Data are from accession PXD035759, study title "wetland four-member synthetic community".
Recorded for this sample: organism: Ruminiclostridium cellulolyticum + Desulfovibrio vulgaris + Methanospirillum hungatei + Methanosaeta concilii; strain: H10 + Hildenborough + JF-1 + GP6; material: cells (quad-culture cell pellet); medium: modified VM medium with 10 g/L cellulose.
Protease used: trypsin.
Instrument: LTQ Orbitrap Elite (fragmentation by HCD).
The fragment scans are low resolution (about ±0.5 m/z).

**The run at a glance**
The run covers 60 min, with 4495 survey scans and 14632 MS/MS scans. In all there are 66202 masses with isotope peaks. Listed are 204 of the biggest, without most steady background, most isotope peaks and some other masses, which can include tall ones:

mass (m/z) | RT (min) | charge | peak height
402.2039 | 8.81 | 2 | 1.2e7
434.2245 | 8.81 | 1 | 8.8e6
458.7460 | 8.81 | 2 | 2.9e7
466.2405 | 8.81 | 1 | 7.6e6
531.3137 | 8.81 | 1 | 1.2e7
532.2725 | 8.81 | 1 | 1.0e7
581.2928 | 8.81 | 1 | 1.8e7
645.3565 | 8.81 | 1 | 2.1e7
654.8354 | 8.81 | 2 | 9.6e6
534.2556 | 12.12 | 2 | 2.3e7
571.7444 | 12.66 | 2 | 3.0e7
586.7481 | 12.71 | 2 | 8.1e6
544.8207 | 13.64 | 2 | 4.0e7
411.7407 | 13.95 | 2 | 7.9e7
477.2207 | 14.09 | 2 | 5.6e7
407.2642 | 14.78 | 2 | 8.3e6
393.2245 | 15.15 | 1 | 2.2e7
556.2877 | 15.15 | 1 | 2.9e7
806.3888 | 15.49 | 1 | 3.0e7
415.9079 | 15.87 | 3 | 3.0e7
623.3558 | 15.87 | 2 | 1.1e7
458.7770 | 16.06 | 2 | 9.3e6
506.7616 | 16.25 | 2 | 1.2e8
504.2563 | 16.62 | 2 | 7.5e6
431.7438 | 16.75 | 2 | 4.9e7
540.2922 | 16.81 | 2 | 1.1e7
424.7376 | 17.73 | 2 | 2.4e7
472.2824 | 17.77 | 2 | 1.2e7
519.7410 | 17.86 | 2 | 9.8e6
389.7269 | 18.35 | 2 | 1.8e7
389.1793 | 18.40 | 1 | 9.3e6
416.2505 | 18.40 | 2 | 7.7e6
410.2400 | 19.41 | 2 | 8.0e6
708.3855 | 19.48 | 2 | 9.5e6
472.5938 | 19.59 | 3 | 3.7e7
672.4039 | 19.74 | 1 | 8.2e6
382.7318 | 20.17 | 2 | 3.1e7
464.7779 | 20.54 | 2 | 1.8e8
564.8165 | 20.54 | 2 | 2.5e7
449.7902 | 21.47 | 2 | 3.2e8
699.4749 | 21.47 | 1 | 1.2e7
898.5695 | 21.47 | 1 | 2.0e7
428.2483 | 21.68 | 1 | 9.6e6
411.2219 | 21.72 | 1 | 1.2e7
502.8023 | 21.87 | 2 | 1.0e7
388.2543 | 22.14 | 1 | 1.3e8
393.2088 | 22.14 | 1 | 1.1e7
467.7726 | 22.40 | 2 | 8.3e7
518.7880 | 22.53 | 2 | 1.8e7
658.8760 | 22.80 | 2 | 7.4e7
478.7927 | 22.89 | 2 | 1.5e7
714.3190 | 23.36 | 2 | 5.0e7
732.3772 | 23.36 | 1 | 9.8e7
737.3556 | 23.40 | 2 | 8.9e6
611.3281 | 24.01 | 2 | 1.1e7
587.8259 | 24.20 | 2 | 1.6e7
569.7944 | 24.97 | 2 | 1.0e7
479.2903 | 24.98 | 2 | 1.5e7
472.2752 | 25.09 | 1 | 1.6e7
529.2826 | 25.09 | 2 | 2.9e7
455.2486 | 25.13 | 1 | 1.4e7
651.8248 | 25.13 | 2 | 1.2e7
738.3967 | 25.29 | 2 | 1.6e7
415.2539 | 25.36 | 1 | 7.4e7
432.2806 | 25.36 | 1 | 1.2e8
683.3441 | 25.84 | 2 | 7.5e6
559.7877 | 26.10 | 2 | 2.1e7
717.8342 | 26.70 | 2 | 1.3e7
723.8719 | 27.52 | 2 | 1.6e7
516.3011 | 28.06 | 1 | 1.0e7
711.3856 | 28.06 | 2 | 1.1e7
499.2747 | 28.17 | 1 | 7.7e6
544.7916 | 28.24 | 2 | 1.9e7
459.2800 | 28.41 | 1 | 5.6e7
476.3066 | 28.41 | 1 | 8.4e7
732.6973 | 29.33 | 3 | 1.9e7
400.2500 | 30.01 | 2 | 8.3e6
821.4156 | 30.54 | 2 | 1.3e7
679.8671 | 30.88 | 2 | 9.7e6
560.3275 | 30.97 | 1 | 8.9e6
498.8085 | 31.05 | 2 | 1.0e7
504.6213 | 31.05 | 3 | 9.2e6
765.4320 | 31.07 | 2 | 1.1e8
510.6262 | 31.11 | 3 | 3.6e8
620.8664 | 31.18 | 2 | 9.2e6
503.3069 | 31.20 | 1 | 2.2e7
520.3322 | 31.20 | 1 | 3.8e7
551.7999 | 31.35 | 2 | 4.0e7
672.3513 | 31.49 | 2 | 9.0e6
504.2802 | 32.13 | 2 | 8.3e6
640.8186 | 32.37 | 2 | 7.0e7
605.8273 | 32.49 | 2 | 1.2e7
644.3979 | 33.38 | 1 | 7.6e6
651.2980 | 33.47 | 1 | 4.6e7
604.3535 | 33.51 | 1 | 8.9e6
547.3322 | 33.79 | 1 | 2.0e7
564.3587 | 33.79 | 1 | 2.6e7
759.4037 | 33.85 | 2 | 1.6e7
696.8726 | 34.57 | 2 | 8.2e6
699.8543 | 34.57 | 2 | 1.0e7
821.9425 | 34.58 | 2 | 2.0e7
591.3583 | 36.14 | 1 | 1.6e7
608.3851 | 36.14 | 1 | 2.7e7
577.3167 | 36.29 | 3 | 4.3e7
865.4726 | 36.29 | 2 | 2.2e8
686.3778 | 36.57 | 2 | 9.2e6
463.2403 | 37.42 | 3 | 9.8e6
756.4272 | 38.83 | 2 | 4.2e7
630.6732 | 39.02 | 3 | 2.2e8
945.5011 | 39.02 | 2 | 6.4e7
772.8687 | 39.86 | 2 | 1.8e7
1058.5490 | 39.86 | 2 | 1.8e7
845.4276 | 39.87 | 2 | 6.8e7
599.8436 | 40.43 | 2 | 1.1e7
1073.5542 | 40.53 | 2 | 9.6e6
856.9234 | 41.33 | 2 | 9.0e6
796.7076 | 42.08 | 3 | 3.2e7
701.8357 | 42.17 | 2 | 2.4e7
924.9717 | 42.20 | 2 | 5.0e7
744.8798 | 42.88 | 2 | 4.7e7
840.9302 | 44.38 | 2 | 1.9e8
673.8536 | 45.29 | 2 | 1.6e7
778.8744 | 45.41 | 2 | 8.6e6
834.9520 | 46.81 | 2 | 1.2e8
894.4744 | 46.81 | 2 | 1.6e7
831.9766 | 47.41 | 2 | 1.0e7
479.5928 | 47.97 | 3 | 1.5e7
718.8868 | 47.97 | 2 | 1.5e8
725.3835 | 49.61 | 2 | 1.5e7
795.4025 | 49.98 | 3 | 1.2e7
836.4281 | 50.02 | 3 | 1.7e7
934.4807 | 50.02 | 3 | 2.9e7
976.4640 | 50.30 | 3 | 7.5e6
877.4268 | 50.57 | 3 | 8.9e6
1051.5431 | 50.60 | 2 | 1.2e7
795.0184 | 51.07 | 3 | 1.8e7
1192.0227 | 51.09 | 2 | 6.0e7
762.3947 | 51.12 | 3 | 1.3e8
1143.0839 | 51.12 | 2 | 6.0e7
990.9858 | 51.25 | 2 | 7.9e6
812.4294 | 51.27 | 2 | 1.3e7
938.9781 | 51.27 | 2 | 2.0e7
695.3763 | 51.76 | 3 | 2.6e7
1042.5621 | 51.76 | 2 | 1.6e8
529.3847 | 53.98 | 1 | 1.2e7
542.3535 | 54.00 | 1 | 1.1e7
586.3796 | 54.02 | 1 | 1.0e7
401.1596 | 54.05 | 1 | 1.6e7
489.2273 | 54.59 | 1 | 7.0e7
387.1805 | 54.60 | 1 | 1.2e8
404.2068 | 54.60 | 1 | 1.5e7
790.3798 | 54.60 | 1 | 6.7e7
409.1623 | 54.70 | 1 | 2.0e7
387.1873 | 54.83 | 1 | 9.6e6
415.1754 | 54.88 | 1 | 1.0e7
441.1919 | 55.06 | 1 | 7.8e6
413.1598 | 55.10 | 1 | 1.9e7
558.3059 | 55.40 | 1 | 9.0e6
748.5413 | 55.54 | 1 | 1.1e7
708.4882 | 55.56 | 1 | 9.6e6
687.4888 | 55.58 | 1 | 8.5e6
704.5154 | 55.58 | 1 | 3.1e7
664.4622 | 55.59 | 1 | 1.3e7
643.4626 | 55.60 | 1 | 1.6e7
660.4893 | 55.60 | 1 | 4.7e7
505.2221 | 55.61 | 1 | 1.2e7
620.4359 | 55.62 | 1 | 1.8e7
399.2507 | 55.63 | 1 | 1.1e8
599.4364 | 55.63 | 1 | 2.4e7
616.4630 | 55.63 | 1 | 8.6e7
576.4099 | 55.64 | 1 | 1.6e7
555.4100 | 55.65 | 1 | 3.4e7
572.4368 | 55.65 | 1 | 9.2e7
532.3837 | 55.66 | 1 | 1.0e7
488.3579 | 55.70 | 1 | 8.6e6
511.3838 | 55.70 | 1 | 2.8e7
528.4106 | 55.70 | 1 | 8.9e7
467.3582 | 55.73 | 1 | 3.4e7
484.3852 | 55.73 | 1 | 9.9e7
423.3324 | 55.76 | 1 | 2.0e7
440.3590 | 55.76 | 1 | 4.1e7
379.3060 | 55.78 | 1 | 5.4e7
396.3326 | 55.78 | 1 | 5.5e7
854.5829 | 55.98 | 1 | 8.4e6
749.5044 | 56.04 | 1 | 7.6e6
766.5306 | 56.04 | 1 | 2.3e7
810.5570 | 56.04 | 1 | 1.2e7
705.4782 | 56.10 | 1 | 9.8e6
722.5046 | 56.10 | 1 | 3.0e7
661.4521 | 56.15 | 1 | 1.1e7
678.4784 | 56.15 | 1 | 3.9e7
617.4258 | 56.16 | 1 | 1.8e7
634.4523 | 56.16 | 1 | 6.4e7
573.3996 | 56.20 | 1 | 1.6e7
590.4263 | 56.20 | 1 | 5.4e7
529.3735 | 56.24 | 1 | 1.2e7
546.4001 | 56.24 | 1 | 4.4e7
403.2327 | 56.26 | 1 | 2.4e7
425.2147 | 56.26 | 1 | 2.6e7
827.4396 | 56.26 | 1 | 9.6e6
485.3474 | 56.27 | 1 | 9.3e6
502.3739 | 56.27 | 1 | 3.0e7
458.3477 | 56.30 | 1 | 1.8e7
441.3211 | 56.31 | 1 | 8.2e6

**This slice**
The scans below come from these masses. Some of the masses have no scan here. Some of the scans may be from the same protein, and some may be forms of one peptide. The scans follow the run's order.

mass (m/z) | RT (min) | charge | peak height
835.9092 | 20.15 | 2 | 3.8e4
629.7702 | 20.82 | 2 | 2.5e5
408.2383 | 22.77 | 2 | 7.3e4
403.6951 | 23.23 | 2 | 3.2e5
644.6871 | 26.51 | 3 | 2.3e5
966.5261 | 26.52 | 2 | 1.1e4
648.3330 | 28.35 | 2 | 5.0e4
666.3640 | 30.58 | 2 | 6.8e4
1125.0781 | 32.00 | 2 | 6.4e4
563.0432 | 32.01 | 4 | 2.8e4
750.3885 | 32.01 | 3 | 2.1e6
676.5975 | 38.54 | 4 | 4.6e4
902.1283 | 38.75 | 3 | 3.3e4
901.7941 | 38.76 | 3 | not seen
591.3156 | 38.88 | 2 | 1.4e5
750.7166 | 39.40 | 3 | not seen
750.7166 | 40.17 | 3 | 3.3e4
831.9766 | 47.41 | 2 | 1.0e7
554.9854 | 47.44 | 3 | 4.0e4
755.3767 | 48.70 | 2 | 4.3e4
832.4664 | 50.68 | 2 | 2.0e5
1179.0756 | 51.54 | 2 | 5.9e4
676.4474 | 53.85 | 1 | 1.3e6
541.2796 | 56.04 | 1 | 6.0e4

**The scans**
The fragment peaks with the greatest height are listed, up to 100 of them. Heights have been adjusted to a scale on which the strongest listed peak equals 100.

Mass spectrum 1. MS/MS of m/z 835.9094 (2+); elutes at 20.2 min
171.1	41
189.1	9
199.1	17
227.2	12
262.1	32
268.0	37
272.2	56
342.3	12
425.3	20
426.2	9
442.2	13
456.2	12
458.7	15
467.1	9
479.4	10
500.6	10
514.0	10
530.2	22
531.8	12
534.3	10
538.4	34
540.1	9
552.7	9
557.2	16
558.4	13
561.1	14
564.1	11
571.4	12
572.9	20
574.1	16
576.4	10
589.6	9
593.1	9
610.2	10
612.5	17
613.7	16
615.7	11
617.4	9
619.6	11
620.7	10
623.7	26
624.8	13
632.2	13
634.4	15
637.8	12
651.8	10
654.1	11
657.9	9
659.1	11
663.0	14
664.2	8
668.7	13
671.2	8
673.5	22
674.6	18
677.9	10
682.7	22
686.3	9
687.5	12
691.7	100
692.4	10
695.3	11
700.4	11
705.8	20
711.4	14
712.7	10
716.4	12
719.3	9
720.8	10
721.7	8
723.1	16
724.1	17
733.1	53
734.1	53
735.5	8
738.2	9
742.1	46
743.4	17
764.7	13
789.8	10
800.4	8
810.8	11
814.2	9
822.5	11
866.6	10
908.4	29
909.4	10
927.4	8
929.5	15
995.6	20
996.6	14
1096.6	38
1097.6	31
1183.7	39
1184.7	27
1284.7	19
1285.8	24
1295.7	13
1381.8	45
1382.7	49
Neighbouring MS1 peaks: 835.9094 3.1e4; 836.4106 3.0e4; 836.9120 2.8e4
Annotation: 425.3 y3 | 538.4 y4 | 908.4 y8 | 995.6 y9 | 1096.6 y10 | 1183.7 y11 | 1284.7 y12 | 1381.8 y13 | 691.7 y13 2+ | 742.1 y14 2+ | 189.1 b2 | 716.4 y6-H2O | 171.1 b2-H2O | 272.2 b3-H2O | 735.5 a8 | 262.1 y2 or a3 | 909.4 y8 isotope | 996.6 y9 isotope | 1097.6 y10 isotope | 1184.7 y11 isotope
Peptide matches:
1) STTPTSTSSSPVLYDK | 0.99

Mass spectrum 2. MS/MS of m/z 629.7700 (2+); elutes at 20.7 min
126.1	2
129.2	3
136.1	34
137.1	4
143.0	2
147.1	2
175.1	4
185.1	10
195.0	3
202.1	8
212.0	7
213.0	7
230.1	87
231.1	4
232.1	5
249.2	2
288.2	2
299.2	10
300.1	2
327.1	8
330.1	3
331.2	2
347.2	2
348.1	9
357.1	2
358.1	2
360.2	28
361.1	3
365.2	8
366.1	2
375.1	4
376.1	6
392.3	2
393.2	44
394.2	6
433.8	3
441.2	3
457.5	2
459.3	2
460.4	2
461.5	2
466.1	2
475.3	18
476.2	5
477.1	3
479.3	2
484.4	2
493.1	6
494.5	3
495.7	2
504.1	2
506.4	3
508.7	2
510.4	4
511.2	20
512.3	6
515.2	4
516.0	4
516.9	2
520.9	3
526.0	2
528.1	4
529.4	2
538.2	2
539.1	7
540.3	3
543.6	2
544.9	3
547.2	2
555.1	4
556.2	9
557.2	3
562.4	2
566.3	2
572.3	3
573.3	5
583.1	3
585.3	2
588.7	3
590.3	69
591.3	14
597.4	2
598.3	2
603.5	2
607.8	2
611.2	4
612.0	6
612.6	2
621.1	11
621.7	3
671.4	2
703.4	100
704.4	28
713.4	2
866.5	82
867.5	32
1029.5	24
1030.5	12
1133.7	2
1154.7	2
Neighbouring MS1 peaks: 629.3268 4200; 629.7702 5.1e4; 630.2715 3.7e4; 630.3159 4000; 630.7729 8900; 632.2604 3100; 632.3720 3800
Annotation: 175.1 y1 | 232.1 y2 | 360.2 y3 | 475.3 y4 | 590.3 y5 | 703.4 y6 | 866.5 y7 | 1029.5 y8 | 230.1 b2 | 393.2 b3 | 556.2 b4 | 573.3 y5-NH3 | 212.0 b2-H2O | 213.0 b2-NH3 | 375.1 b3-H2O | 376.1 b3-NH3 | 538.2 b4-H2O | 539.1 b4-NH3 | 202.1 a2 | 365.2 a3 | 528.1 a4 | 621.1 parent-H2O 2+ | 136.1 immonium Y | 361.1 y3 isotope | 394.2 b3 isotope | 476.2 y4 isotope | 540.3 b4-NH3 isotope | 557.2 b4 isotope | 591.3 y5 isotope | 704.4 y6 isotope | 867.5 y7 isotope | 1030.5 y8 isotope
Peptide matches:
1) DNYYIDDQGR | 0.99

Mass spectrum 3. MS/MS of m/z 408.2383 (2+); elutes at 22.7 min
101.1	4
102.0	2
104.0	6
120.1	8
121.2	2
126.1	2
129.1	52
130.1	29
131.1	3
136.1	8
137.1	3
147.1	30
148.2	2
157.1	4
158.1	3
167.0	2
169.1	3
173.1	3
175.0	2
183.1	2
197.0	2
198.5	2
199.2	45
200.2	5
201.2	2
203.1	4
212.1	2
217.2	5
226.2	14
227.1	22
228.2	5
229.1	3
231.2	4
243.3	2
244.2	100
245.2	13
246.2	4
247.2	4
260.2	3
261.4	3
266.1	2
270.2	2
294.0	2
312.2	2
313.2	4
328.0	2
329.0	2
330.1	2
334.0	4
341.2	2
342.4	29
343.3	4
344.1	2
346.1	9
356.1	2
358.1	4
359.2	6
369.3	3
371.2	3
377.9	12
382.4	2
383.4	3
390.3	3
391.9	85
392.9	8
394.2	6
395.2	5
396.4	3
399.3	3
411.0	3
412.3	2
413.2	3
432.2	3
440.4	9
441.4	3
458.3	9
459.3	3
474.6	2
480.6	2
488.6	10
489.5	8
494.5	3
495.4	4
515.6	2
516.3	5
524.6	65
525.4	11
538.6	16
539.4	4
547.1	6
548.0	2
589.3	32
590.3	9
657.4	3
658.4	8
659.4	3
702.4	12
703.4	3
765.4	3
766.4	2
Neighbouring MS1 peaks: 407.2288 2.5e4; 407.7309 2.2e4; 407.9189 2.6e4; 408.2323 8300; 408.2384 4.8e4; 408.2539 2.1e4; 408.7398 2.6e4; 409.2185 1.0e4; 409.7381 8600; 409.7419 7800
Annotation: 147.1 y1 | 244.2 y2 | 359.2 y3 | 458.3 y4 | 589.3 y5 | 702.4 y6 | 358.1 b3 | 129.1 y1-H2O | 226.2 y2-H2O | 199.2 a2 | 227.1 b2 or y2-NH3 | 459.3 y4 isotope | 590.3 y5 isotope | 703.4 y6 isotope
Peptide matches:
1) LLMVDPK | 0.99

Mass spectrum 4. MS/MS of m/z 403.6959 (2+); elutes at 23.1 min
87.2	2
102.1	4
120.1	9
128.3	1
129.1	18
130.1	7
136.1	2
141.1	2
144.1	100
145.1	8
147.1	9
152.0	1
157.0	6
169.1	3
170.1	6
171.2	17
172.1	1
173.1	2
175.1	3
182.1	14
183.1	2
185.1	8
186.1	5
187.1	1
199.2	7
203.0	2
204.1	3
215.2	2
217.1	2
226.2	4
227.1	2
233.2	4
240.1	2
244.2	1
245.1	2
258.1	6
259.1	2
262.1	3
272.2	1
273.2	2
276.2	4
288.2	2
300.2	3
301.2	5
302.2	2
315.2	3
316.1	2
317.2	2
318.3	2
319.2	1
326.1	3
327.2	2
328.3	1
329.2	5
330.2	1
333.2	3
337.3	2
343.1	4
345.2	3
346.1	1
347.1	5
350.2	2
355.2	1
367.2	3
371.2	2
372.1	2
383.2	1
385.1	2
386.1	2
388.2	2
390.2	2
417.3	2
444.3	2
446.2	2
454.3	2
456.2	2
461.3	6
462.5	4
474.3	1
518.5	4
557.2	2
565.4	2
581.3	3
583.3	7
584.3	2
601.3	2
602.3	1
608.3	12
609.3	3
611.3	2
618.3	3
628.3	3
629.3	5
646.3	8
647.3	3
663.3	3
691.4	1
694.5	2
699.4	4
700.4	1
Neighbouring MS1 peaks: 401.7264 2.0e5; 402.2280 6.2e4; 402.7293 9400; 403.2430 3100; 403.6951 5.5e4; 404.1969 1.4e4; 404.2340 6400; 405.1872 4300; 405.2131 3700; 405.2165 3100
Annotation: none
Peptide matches: no peptide assigned

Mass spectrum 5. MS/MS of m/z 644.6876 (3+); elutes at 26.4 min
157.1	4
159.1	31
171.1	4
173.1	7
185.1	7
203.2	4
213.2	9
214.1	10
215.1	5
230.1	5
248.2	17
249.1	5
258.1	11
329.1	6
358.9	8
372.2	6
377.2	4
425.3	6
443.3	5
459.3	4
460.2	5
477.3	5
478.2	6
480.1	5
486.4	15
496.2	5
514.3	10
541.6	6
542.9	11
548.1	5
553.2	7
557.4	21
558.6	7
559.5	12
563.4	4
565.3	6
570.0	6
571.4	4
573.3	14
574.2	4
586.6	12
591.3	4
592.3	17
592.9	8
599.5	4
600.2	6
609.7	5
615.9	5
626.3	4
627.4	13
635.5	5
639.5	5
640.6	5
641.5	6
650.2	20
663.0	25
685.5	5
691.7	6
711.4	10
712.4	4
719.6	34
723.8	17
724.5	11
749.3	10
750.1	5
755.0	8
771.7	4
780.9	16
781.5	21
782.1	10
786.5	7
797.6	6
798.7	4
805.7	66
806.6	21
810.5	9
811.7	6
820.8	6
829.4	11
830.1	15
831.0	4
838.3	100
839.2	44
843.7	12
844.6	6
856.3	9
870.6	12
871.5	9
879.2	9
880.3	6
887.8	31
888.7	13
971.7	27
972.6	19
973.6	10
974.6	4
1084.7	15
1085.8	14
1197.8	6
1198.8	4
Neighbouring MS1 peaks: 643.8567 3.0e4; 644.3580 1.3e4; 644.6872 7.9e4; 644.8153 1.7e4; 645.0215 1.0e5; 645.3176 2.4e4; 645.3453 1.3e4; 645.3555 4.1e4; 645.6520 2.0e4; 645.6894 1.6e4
Annotation: 248.2 y2 | 557.4 y5 | 685.5 y6 | 870.6 y8 | 971.7 y9 | 486.4 y9 2+ | 1084.7 y10 | 542.9 y10 2+ | 1197.8 y11 | 599.5 y11 2+ | 650.2 y12 2+ | 723.8 y13 2+ | 780.9 y14 2+ | 838.3 y15 2+ | 887.8 y16 2+ | 592.3 y16 3+ | 159.1 b2 | 258.1 b3 | 372.2 b4 | 443.3 y4-NH3 | 972.6 y9 isotope | 1198.8 y11 isotope
Peptide matches:
1) SAVNDM[Oxidation]TLITGQKPIVTK | 0.99

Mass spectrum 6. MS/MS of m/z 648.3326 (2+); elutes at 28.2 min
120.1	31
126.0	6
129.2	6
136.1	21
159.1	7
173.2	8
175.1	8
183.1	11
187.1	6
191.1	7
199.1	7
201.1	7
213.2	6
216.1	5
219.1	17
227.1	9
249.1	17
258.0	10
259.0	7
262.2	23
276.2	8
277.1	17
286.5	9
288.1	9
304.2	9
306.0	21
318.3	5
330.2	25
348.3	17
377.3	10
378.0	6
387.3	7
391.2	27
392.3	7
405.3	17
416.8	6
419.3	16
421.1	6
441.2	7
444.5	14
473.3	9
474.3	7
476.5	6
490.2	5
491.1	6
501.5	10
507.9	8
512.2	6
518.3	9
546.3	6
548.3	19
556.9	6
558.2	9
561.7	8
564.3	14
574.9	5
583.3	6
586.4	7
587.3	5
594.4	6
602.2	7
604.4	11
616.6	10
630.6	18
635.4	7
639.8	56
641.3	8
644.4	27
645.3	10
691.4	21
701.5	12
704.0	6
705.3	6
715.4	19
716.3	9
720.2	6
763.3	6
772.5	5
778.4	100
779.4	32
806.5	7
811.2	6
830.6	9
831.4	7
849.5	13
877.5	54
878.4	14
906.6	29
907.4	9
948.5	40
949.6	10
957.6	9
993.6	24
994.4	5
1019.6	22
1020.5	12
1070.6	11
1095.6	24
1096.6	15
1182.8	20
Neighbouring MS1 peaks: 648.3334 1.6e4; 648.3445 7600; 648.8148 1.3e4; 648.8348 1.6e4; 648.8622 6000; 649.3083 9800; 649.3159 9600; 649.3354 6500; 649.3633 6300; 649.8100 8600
Annotation: 175.1 y1 | 262.2 y2 | 377.3 y3 | 604.4 y5 | 691.4 y6 | 778.4 y7 | 877.5 y8 | 948.5 y9 | 1095.6 y10 | 548.3 y10 2+ | 1182.8 y11 | 201.1 b2 | 348.3 b3 | 419.3 b4 | 518.3 b5 | 586.4 y5-H2O | 183.1 b2-H2O | 330.2 b3-H2O | 173.2 a2 | 391.2 a4 | 120.1 immonium F | 779.4 y7 isotope | 878.4 y8 isotope | 949.6 y9 isotope | 1096.6 y10 isotope
Peptide matches:
1) ISFAVSSQVDSR | 0.99

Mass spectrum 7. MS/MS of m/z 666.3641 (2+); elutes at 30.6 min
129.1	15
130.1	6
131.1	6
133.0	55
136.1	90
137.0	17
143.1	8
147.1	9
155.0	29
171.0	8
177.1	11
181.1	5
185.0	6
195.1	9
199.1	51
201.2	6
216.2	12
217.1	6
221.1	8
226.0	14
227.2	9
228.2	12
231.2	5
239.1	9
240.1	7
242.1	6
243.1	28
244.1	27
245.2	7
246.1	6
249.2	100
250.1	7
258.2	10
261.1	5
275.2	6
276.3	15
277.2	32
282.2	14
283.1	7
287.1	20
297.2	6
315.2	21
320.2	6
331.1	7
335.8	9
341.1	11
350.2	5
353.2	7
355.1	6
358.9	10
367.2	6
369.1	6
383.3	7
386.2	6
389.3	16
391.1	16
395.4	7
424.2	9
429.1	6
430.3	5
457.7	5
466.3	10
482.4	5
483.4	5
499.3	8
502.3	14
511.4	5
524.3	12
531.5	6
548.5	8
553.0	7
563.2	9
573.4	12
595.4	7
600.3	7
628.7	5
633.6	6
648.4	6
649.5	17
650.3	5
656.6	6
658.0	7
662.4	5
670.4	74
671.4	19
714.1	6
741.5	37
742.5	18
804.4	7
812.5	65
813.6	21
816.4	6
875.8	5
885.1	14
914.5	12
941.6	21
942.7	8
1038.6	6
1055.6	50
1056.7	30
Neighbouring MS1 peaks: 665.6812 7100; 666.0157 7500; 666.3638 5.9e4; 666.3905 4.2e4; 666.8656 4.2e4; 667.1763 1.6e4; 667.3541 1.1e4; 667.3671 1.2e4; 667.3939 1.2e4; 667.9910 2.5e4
Annotation: 147.1 y1 | 276.3 y2 | 389.3 y3 | 573.4 y5 | 670.4 y6 | 335.8 y6 2+ | 741.5 y7 | 812.5 y8 | 941.6 y9 | 1055.6 y10 | 277.2 b2 | 391.1 b3 | 662.4 b6 | 129.1 y1-H2O | 258.2 y2-H2O | 249.2 a2 | 502.3 b4-H2O or y4 | 671.4 y6 isotope | 742.5 y7 isotope | 813.6 y8 isotope | 942.7 y9 isotope
Peptide matches:
1) YLNEAAPALIEK | 0.99

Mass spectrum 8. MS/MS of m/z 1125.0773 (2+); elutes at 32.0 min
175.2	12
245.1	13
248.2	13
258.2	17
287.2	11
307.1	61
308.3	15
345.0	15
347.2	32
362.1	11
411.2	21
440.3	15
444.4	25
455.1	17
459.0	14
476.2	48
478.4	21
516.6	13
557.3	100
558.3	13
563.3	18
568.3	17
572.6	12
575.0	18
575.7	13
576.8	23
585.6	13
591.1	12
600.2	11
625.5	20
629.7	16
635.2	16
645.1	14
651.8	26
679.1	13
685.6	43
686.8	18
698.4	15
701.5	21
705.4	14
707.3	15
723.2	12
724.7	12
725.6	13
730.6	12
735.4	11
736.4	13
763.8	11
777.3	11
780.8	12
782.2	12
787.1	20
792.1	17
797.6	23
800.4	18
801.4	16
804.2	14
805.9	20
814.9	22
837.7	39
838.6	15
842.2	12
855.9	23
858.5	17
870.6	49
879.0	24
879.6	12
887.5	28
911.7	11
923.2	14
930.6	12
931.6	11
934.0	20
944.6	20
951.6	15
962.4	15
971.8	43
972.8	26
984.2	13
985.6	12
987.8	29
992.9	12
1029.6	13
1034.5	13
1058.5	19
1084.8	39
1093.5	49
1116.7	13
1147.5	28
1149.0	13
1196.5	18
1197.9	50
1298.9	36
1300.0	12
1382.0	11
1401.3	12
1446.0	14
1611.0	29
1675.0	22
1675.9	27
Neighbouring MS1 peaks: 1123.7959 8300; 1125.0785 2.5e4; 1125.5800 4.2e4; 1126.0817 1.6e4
Against scan 5, this peptide measures about 317.10 Da heavier. The peaks in common include scan 5's y2, y6, y8, y9, y10 and y11. Shifted by that mass: that scan's b2 to 476.2 (b5 here).
Annotation: 248.2 y2 | 347.2 y3 | 685.6 y6 | 870.6 y8 | 971.8 y9 | 1084.8 y10 | 1197.9 y11 | 1298.9 y12 | 1446.0 y13 | 1675.0 y15 | 923.2 y17 2+ | 476.2 b5 | 951.6 b9 | 1034.5 b10-H2O | 1147.5 b11-H2O | 1675.9 b16-NH3 | 175.2 a2 | 557.3 b6-H2O or y5 | 972.8 y9 isotope | 1300.0 y12 isotope
Peptide matches:
1) AMDSAVNDM[Oxidation]TLITGQKPIVTK | 0.99

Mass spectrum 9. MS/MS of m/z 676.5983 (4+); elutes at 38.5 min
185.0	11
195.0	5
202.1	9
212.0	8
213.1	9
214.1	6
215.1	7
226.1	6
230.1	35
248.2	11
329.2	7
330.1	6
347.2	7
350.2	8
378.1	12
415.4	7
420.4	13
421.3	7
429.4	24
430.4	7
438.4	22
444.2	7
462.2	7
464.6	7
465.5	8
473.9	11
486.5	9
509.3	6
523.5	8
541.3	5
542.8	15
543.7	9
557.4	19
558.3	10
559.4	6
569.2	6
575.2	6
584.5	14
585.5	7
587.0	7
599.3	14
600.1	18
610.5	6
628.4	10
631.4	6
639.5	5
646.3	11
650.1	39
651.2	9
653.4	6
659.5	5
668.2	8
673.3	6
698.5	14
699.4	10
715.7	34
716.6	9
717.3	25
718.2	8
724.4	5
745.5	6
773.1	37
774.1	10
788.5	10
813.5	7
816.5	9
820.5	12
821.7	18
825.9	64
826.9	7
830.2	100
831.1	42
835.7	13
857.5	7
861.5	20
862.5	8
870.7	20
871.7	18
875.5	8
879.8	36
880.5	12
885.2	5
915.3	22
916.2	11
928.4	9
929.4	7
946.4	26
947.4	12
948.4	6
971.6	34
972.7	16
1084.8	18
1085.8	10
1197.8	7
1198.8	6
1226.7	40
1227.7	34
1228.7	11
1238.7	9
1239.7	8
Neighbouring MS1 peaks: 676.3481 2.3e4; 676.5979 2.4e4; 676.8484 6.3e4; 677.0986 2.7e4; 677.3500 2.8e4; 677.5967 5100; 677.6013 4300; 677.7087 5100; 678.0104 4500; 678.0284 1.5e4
Against scan 8, this peptide measures about 454.22 Da heavier. Shared peaks include scan 8's y2, y3, y8, y9, y10 and y11.
Annotation: 248.2 y2 | 347.2 y3 | 557.4 y5 | 813.5 y7 | 870.7 y8 | 971.6 y9 | 486.5 y9 2+ | 1084.8 y10 | 1197.8 y11 | 650.1 y12 2+ | 715.7 y13 2+ | 773.1 y14 2+ | 830.2 y15 2+ | 879.8 y16 2+ | 915.3 y17 2+ | 825.9 y23 3+ | 230.1 b2 | 673.3 b6 | 875.5 b8 | 438.4 b8 2+ | 946.4 b9 | 473.9 b9 2+ | 212.0 b2-H2O | 213.1 b2-NH3 | 509.3 b5-NH3 | 928.4 b9-H2O | 202.1 a2 | 947.4 b9 isotope | 972.7 y9 isotope | 1085.8 y10 isotope | 1198.8 y11 isotope
Peptide matches:
1) DNPKAM[Oxidation]DSAVNDMTLITGQKPIVTK | 0.99

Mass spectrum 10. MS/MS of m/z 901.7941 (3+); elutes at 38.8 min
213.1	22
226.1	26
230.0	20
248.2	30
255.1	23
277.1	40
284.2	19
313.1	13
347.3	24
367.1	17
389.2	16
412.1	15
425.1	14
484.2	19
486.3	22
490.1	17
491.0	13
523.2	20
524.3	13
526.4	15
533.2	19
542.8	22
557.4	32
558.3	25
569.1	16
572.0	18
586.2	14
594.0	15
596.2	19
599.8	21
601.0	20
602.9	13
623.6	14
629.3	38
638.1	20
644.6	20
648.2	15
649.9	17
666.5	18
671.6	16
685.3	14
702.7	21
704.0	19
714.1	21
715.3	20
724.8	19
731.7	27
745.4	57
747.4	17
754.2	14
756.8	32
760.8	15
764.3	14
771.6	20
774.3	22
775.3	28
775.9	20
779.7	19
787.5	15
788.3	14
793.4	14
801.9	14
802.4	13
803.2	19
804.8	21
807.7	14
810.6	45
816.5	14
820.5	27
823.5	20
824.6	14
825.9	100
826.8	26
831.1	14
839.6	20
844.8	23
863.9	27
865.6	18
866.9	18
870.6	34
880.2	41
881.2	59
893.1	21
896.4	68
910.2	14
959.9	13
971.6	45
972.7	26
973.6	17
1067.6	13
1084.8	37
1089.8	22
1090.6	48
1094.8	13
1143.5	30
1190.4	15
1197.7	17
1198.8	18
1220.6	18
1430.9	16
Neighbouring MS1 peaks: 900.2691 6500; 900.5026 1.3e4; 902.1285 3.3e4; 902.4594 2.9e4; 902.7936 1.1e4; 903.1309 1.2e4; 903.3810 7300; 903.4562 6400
The same neutral mass as scan 9, in a different charge state and at about the same time. Recurring here: scan 9's y3, y5, y8, y9, y10, y11, y12 2+ and y23 3+.
Annotation: 248.2 y2 | 347.3 y3 | 557.4 y5 | 870.6 y8 | 971.6 y9 | 1084.8 y10 | 1197.7 y11 | 649.9 y12 2+ | 1089.8 y20 2+ | 825.9 y23 3+ | 526.4 b5 | 523.2 b10 2+ | 810.6 b15 2+ | 866.9 b16 2+ | 213.1 b2-NH3 | 972.7 y9 isotope
Peptide matches:
1) DNPKAM[Oxidation]DSAVNDMTLITGQKPIVTK | 0.95

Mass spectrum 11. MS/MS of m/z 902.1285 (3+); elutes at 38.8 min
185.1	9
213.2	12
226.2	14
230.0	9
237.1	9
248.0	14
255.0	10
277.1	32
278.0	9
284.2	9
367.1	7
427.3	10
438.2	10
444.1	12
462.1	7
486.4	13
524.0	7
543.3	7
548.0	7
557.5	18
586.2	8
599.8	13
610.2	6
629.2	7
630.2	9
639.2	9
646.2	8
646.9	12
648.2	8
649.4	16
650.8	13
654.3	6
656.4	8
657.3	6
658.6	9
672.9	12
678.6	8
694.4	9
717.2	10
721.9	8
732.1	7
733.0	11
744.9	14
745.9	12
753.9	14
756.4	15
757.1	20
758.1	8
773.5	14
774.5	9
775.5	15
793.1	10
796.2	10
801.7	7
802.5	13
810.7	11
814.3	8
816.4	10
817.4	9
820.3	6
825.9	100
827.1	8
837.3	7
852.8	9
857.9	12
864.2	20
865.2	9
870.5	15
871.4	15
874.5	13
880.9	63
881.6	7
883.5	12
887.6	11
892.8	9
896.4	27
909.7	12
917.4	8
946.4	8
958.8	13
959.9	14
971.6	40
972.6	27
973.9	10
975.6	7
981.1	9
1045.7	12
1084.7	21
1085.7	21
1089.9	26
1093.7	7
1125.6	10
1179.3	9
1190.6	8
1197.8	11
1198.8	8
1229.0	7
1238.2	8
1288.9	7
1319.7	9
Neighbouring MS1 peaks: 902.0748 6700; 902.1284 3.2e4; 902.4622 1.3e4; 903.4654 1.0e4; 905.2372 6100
Annotation: 248.0 y2 | 557.5 y5 | 870.5 y8 | 971.6 y9 | 486.4 y9 2+ | 1084.7 y10 | 1197.8 y11 | 958.8 y18 2+ | 1089.9 y20 2+ | 1125.6 y21 2+ | 825.9 y23 3+ | 230.0 b2 | 753.9 b14 2+ | 810.7 b15 2+ | 917.4 b17 2+ | 1179.3 b22 2+ | 694.4 b13-H2O 2+ | 438.2 b4-NH3 or b8 2+ | 946.4 b9 or b18 2+ | 972.6 y9 isotope | 1198.8 y11 isotope
Peptide matches:
1) DNPKAM[Oxidation]DSAVNDMTLITGQKPIVTK with an M+1 precursor | 0.90
2) DNPKAMDSAVNDM[Oxidation]TLITGQKPIVTK with an M+1 precursor | 0.10
Positional isomers that this scan does not fully resolve.

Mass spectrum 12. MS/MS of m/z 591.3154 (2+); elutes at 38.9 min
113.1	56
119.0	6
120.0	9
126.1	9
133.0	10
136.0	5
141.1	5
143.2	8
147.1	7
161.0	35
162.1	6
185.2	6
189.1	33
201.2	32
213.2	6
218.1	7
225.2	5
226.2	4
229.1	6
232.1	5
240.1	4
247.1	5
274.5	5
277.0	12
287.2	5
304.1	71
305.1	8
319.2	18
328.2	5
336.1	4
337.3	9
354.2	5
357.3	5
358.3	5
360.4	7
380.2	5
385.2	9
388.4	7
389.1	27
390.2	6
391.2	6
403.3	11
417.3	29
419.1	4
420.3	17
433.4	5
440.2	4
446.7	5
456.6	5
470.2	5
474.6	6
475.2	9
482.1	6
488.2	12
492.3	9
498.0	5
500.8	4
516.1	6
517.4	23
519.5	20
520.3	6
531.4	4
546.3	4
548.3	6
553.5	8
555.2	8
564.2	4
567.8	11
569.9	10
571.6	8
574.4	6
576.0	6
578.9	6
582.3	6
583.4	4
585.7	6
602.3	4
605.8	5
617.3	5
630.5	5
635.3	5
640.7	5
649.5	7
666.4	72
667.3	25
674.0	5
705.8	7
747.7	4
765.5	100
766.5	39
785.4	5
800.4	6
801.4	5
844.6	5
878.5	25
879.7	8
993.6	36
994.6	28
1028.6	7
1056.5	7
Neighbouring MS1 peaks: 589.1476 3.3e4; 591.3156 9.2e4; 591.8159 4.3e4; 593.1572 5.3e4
Annotation: 147.1 y1 | 218.1 y2 | 319.2 y3 | 420.3 y4 | 519.5 y5 | 666.4 y6 | 765.5 y7 | 878.5 y8 | 993.6 y9 | 189.1 b2 | 304.1 b3 | 417.3 b4 | 201.2 y2-NH3 | 403.3 y4-NH3 | 161.0 a2 | 389.1 a4 | 120.0 immonium F | 520.3 y5 isotope | 667.3 y6 isotope | 766.5 y7 isotope | 879.7 y8 isotope | 994.6 y9 isotope
Peptide matches:
1) GMDIVFVTTAK | 0.99

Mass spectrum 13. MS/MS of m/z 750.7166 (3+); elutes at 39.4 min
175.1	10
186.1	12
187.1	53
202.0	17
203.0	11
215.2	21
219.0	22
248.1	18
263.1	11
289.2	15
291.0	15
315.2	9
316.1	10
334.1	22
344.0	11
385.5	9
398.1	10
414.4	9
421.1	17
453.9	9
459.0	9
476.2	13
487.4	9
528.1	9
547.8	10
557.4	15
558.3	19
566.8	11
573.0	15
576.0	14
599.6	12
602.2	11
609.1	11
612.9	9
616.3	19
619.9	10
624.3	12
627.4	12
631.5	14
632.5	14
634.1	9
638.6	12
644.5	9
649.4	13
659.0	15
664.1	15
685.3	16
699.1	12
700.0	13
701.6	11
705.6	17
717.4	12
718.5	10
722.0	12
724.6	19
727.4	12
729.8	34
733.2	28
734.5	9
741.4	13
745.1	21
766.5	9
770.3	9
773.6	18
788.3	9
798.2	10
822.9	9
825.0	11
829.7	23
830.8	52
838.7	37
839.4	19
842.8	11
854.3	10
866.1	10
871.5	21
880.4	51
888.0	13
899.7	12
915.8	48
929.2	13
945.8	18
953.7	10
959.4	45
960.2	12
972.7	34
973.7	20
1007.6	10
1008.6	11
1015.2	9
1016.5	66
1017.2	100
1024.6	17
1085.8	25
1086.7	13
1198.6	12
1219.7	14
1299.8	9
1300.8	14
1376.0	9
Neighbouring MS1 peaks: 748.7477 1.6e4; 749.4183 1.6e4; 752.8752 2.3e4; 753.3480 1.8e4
Against scan 5, this peptide measures about 318.09 Da heavier. The peaks in common include scan 5's y2, y5 and y6.
Annotation: 248.1 y2 | 557.4 y5 | 685.3 y6 | 871.5 y8 | 972.7 y9 | 1198.6 y11 | 1299.8 y12 | 773.6 y14 2+ | 830.8 y15 2+ | 880.4 y16 2+ | 915.8 y17 2+ | 959.4 y18 2+ | 1016.5 y19 2+ | 219.0 b2 | 334.1 b3 | 421.1 b4 | 316.1 b3-H2O | 973.7 y9 isotope
Peptide matches:
1) AM[Oxidation]DSAVNDMTLITGQ[Deamidated]KPIVTK | 0.95

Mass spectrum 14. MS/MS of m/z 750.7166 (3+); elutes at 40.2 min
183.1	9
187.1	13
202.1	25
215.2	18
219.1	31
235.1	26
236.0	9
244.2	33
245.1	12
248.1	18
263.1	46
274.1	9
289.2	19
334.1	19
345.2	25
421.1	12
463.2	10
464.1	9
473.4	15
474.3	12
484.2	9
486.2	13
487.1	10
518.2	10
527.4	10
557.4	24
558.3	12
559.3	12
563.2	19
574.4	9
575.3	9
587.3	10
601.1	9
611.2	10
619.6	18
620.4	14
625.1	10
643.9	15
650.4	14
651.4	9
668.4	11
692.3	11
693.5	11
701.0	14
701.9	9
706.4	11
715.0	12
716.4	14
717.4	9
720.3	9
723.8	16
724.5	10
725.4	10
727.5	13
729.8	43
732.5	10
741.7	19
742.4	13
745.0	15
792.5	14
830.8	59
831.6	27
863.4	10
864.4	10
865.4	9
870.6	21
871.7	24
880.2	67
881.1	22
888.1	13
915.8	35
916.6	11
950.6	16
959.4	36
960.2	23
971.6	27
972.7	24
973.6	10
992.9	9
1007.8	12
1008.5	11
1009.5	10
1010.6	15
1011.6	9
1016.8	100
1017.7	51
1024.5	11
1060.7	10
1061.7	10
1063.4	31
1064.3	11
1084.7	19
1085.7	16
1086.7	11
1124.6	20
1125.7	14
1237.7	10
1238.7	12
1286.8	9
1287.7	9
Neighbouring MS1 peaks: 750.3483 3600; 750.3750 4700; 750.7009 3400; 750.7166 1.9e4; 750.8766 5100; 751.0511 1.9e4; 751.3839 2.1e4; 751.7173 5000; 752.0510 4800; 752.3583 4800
Same precursor as scan 13. A modification may sit on another residue here, which would move the fragments between the two sites. The peaks in common include that scan's b4, y2, y5, y15 2+, y16 2+, y17 2+, y18 2+ and y19 2+.
Annotation: 248.1 y2 | 557.4 y5 | 870.6 y8 | 971.6 y9 | 1084.7 y10 | 830.8 y15 2+ | 880.2 y16 2+ | 915.8 y17 2+ | 959.4 y18 2+ | 1016.8 y19 2+ | 219.1 b2 | 334.1 b3 | 421.1 b4 | 527.4 b10 2+ | 668.4 y6-NH3 | 563.2 a6 | 745.0 parent-H2O 3+ | 558.3 y5 isotope | 1085.7 y10 isotope
Peptide matches:
1) AM[Oxidation]DSAVN[Deamidated]DMTLITGQKPIVTK | 0.65
2) AM[Oxidation]DSAVNDMTLITGQ[Deamidated]KPIVTK | 0.25
Positional isomers that this scan does not fully resolve.

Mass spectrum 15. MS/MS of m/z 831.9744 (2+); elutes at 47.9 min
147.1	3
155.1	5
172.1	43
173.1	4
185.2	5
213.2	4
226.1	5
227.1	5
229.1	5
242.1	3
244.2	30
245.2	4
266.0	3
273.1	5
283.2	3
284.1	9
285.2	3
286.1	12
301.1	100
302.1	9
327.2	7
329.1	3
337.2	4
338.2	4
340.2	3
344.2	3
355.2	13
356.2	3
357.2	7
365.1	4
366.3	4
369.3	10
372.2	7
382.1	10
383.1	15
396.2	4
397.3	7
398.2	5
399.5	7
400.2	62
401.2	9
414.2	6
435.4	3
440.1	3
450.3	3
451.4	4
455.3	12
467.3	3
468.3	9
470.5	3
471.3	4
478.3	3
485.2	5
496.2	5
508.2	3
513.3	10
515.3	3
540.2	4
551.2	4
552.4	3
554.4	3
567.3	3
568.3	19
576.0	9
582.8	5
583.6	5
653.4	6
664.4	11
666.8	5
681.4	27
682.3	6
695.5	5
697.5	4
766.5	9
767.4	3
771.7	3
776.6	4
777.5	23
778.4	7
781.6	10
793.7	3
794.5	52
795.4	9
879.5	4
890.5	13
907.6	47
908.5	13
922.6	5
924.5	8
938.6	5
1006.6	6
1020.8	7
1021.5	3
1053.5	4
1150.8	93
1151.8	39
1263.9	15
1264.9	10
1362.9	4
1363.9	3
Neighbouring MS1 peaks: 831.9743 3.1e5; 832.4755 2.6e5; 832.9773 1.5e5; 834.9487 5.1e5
Annotation: 147.1 y1 | 244.2 y2 | 357.2 y3 | 583.6 y5 | 938.6 y8 | 1150.8 y10 | 576.0 y10 2+ | 1263.9 y11 | 1362.9 y12 | 172.1 b2 | 301.1 b3 | 400.2 b4 | 513.3 b5 | 155.1 b2-NH3 | 284.1 b3-NH3 | 382.1 b4-H2O | 383.1 b4-NH3 | 496.2 b5-NH3 | 273.1 a3 | 372.2 a4 | 485.2 a5 | 401.2 b4 isotope | 1151.8 y10 isotope | 1264.9 y11 isotope | 1363.9 y12 isotope
Peptide matches:
1) NGEVIPDNQLLLIPK | 0.99

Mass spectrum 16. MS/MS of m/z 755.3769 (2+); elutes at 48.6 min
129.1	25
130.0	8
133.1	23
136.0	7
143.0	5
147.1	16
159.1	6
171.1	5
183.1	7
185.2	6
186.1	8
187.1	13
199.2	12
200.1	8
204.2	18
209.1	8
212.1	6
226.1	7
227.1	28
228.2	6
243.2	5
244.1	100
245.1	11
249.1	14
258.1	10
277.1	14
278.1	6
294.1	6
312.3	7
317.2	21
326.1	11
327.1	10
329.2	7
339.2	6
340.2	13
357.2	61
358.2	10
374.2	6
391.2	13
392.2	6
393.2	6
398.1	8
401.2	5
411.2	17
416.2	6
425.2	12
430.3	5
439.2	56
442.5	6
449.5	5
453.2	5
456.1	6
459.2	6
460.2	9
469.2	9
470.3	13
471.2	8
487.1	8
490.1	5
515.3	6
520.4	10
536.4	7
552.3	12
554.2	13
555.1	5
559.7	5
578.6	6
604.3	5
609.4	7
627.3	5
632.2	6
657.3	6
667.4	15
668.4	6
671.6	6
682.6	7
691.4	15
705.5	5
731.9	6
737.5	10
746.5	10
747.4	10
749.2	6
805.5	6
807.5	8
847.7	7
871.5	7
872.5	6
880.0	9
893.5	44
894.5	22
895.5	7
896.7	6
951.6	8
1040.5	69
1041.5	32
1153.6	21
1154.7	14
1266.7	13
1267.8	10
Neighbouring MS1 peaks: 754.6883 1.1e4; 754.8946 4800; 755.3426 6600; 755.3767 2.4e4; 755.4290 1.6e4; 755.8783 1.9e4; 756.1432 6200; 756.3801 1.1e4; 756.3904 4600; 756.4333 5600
Annotation: 147.1 y1 | 425.2 y3 | 554.2 y4 | 667.4 y5 | 893.5 y7 | 1040.5 y8 | 1153.6 y9 | 1266.7 y10 | 244.1 b2 | 357.2 b3 | 470.3 b4 | 129.1 y1-H2O | 226.1 b2-H2O | 227.1 b2-NH3 | 339.2 b3-H2O | 340.2 b3-NH3 | 329.2 a3 | 746.5 parent-H2O 2+ | 358.2 b3 isotope | 555.1 y4 isotope | 668.4 y5 isotope | 894.5 y7 isotope | 1041.5 y8 isotope | 1154.7 y9 isotope | 1267.8 y10 isotope
Peptide matches:
1) DQLIFPEIEYDK | 0.99

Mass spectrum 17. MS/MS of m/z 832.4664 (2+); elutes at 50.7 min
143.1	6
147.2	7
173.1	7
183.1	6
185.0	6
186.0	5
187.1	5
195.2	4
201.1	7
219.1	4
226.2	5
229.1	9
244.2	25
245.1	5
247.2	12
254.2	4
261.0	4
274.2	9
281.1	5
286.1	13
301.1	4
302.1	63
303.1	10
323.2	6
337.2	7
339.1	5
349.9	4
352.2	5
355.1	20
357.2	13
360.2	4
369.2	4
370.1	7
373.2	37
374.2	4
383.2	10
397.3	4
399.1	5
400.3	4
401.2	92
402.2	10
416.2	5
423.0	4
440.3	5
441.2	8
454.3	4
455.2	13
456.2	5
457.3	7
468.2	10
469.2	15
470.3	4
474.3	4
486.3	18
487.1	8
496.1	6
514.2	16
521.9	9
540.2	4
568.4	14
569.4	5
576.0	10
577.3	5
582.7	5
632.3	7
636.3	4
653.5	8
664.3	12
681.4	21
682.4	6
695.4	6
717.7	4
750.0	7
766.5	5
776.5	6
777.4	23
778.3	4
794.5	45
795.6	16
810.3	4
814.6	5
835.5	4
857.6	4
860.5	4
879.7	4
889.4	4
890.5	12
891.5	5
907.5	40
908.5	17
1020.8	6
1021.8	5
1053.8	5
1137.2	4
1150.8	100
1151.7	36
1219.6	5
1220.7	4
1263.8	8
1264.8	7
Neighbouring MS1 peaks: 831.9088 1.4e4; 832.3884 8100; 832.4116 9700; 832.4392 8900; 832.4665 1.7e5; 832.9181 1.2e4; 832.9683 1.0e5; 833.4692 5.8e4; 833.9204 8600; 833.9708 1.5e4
Compared with scan 15, the neutral mass is about 0.98 Da heavier. The peaks in common include that scan's y1, y2, y3, y10, y10 2+ and y11.
Annotation: 147.2 y1 | 244.2 y2 | 357.2 y3 | 1150.8 y10 | 576.0 y10 2+ | 1263.8 y11 | 173.1 b2 | 302.1 b3 | 401.2 b4 | 514.2 b5 | 226.2 y2-H2O | 383.2 b4-H2O | 274.2 a3 | 373.2 a4 | 486.3 a5 | 402.2 b4 isotope | 1151.7 y10 isotope | 1264.8 y11 isotope
Peptide matches:
1) N[Deamidated]GEVIPDNQLLLIPK | 0.98

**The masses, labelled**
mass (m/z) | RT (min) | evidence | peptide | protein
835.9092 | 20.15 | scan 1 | STTPTSTSSSPVLYDK | Uncharacterized protein (B8I8B7)
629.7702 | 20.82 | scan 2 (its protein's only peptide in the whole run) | DNYYIDDQGR | Polysaccharide deacetylase (B8I724) (rests on one peptide)
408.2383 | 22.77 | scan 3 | LLMVDPK | Cell divisionFtsK/SpoIIIE (B8I758)
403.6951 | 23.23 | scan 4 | unassigned | -
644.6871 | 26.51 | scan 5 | SAVNDM[Oxidation]TLITGQKPIVTK | rplE
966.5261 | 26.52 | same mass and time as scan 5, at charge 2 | SAVNDM[Oxidation]TLITGQKPIVTK | rplE
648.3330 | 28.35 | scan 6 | ISFAVSSQVDSR | Cell divisionFtsK/SpoIIIE (B8I758)
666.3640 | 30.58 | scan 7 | YLNEAAPALIEK | rplE
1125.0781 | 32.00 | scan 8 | AMDSAVNDM[Oxidation]TLITGQKPIVTK | rplE
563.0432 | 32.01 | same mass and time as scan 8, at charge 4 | AMDSAVNDM[Oxidation]TLITGQKPIVTK | rplE
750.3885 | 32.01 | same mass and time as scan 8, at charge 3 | AMDSAVNDM[Oxidation]TLITGQKPIVTK | rplE
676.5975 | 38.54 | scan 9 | DNPKAM[Oxidation]DSAVNDMTLITGQKPIVTK | rplE
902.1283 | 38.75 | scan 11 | DNPKAM[Oxidation]DSAVNDMTLITGQKPIVTK with an M+1 precursor (site uncertain) | rplE
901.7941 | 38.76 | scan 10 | DNPKAM[Oxidation]DSAVNDMTLITGQKPIVTK | rplE
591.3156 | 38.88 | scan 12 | GMDIVFVTTAK | rplE
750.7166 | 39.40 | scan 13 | AM[Oxidation]DSAVNDMTLITGQ[Deamidated]KPIVTK | rplE
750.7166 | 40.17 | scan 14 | AM[Oxidation]DSAVN[Deamidated]DMTLITGQKPIVTK (site uncertain) | rplE
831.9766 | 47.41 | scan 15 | NGEVIPDNQLLLIPK | Uncharacterized protein (B8I8B7)
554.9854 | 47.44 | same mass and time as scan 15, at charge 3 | NGEVIPDNQLLLIPK | Uncharacterized protein (B8I8B7)
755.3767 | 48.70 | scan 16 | DQLIFPEIEYDK | rplE
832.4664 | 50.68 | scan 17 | N[Deamidated]GEVIPDNQLLLIPK | Uncharacterized protein (B8I8B7)
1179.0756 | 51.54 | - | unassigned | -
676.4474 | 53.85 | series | probably a PEG-type polymer or detergent, one of a series 44.026 Da apart in neutral mass | -
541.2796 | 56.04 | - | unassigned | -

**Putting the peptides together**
- Scans 1, 15 and 17: 2 peptides of Uncharacterized protein (Ccel_2923, B8I8B7). These scans cover residues 35-50 and 139-153 of its 176 residues.
- Scans 3 and 6: 2 peptides of Cell divisionFtsK/SpoIIIE (Ccel_0601, B8I758). These scans cover residues 538-544 and 673-684 of its 838 residues.
- Scans 5, 7, 8, 9, 10, 11, 12, 13, 14 and 16: 6 peptides of Large ribosomal subunit protein uL5 (rplE, B8I7Z1). These scans cover residues 8-19, 45-69, 134-145 and 151-161 of its 180 residues.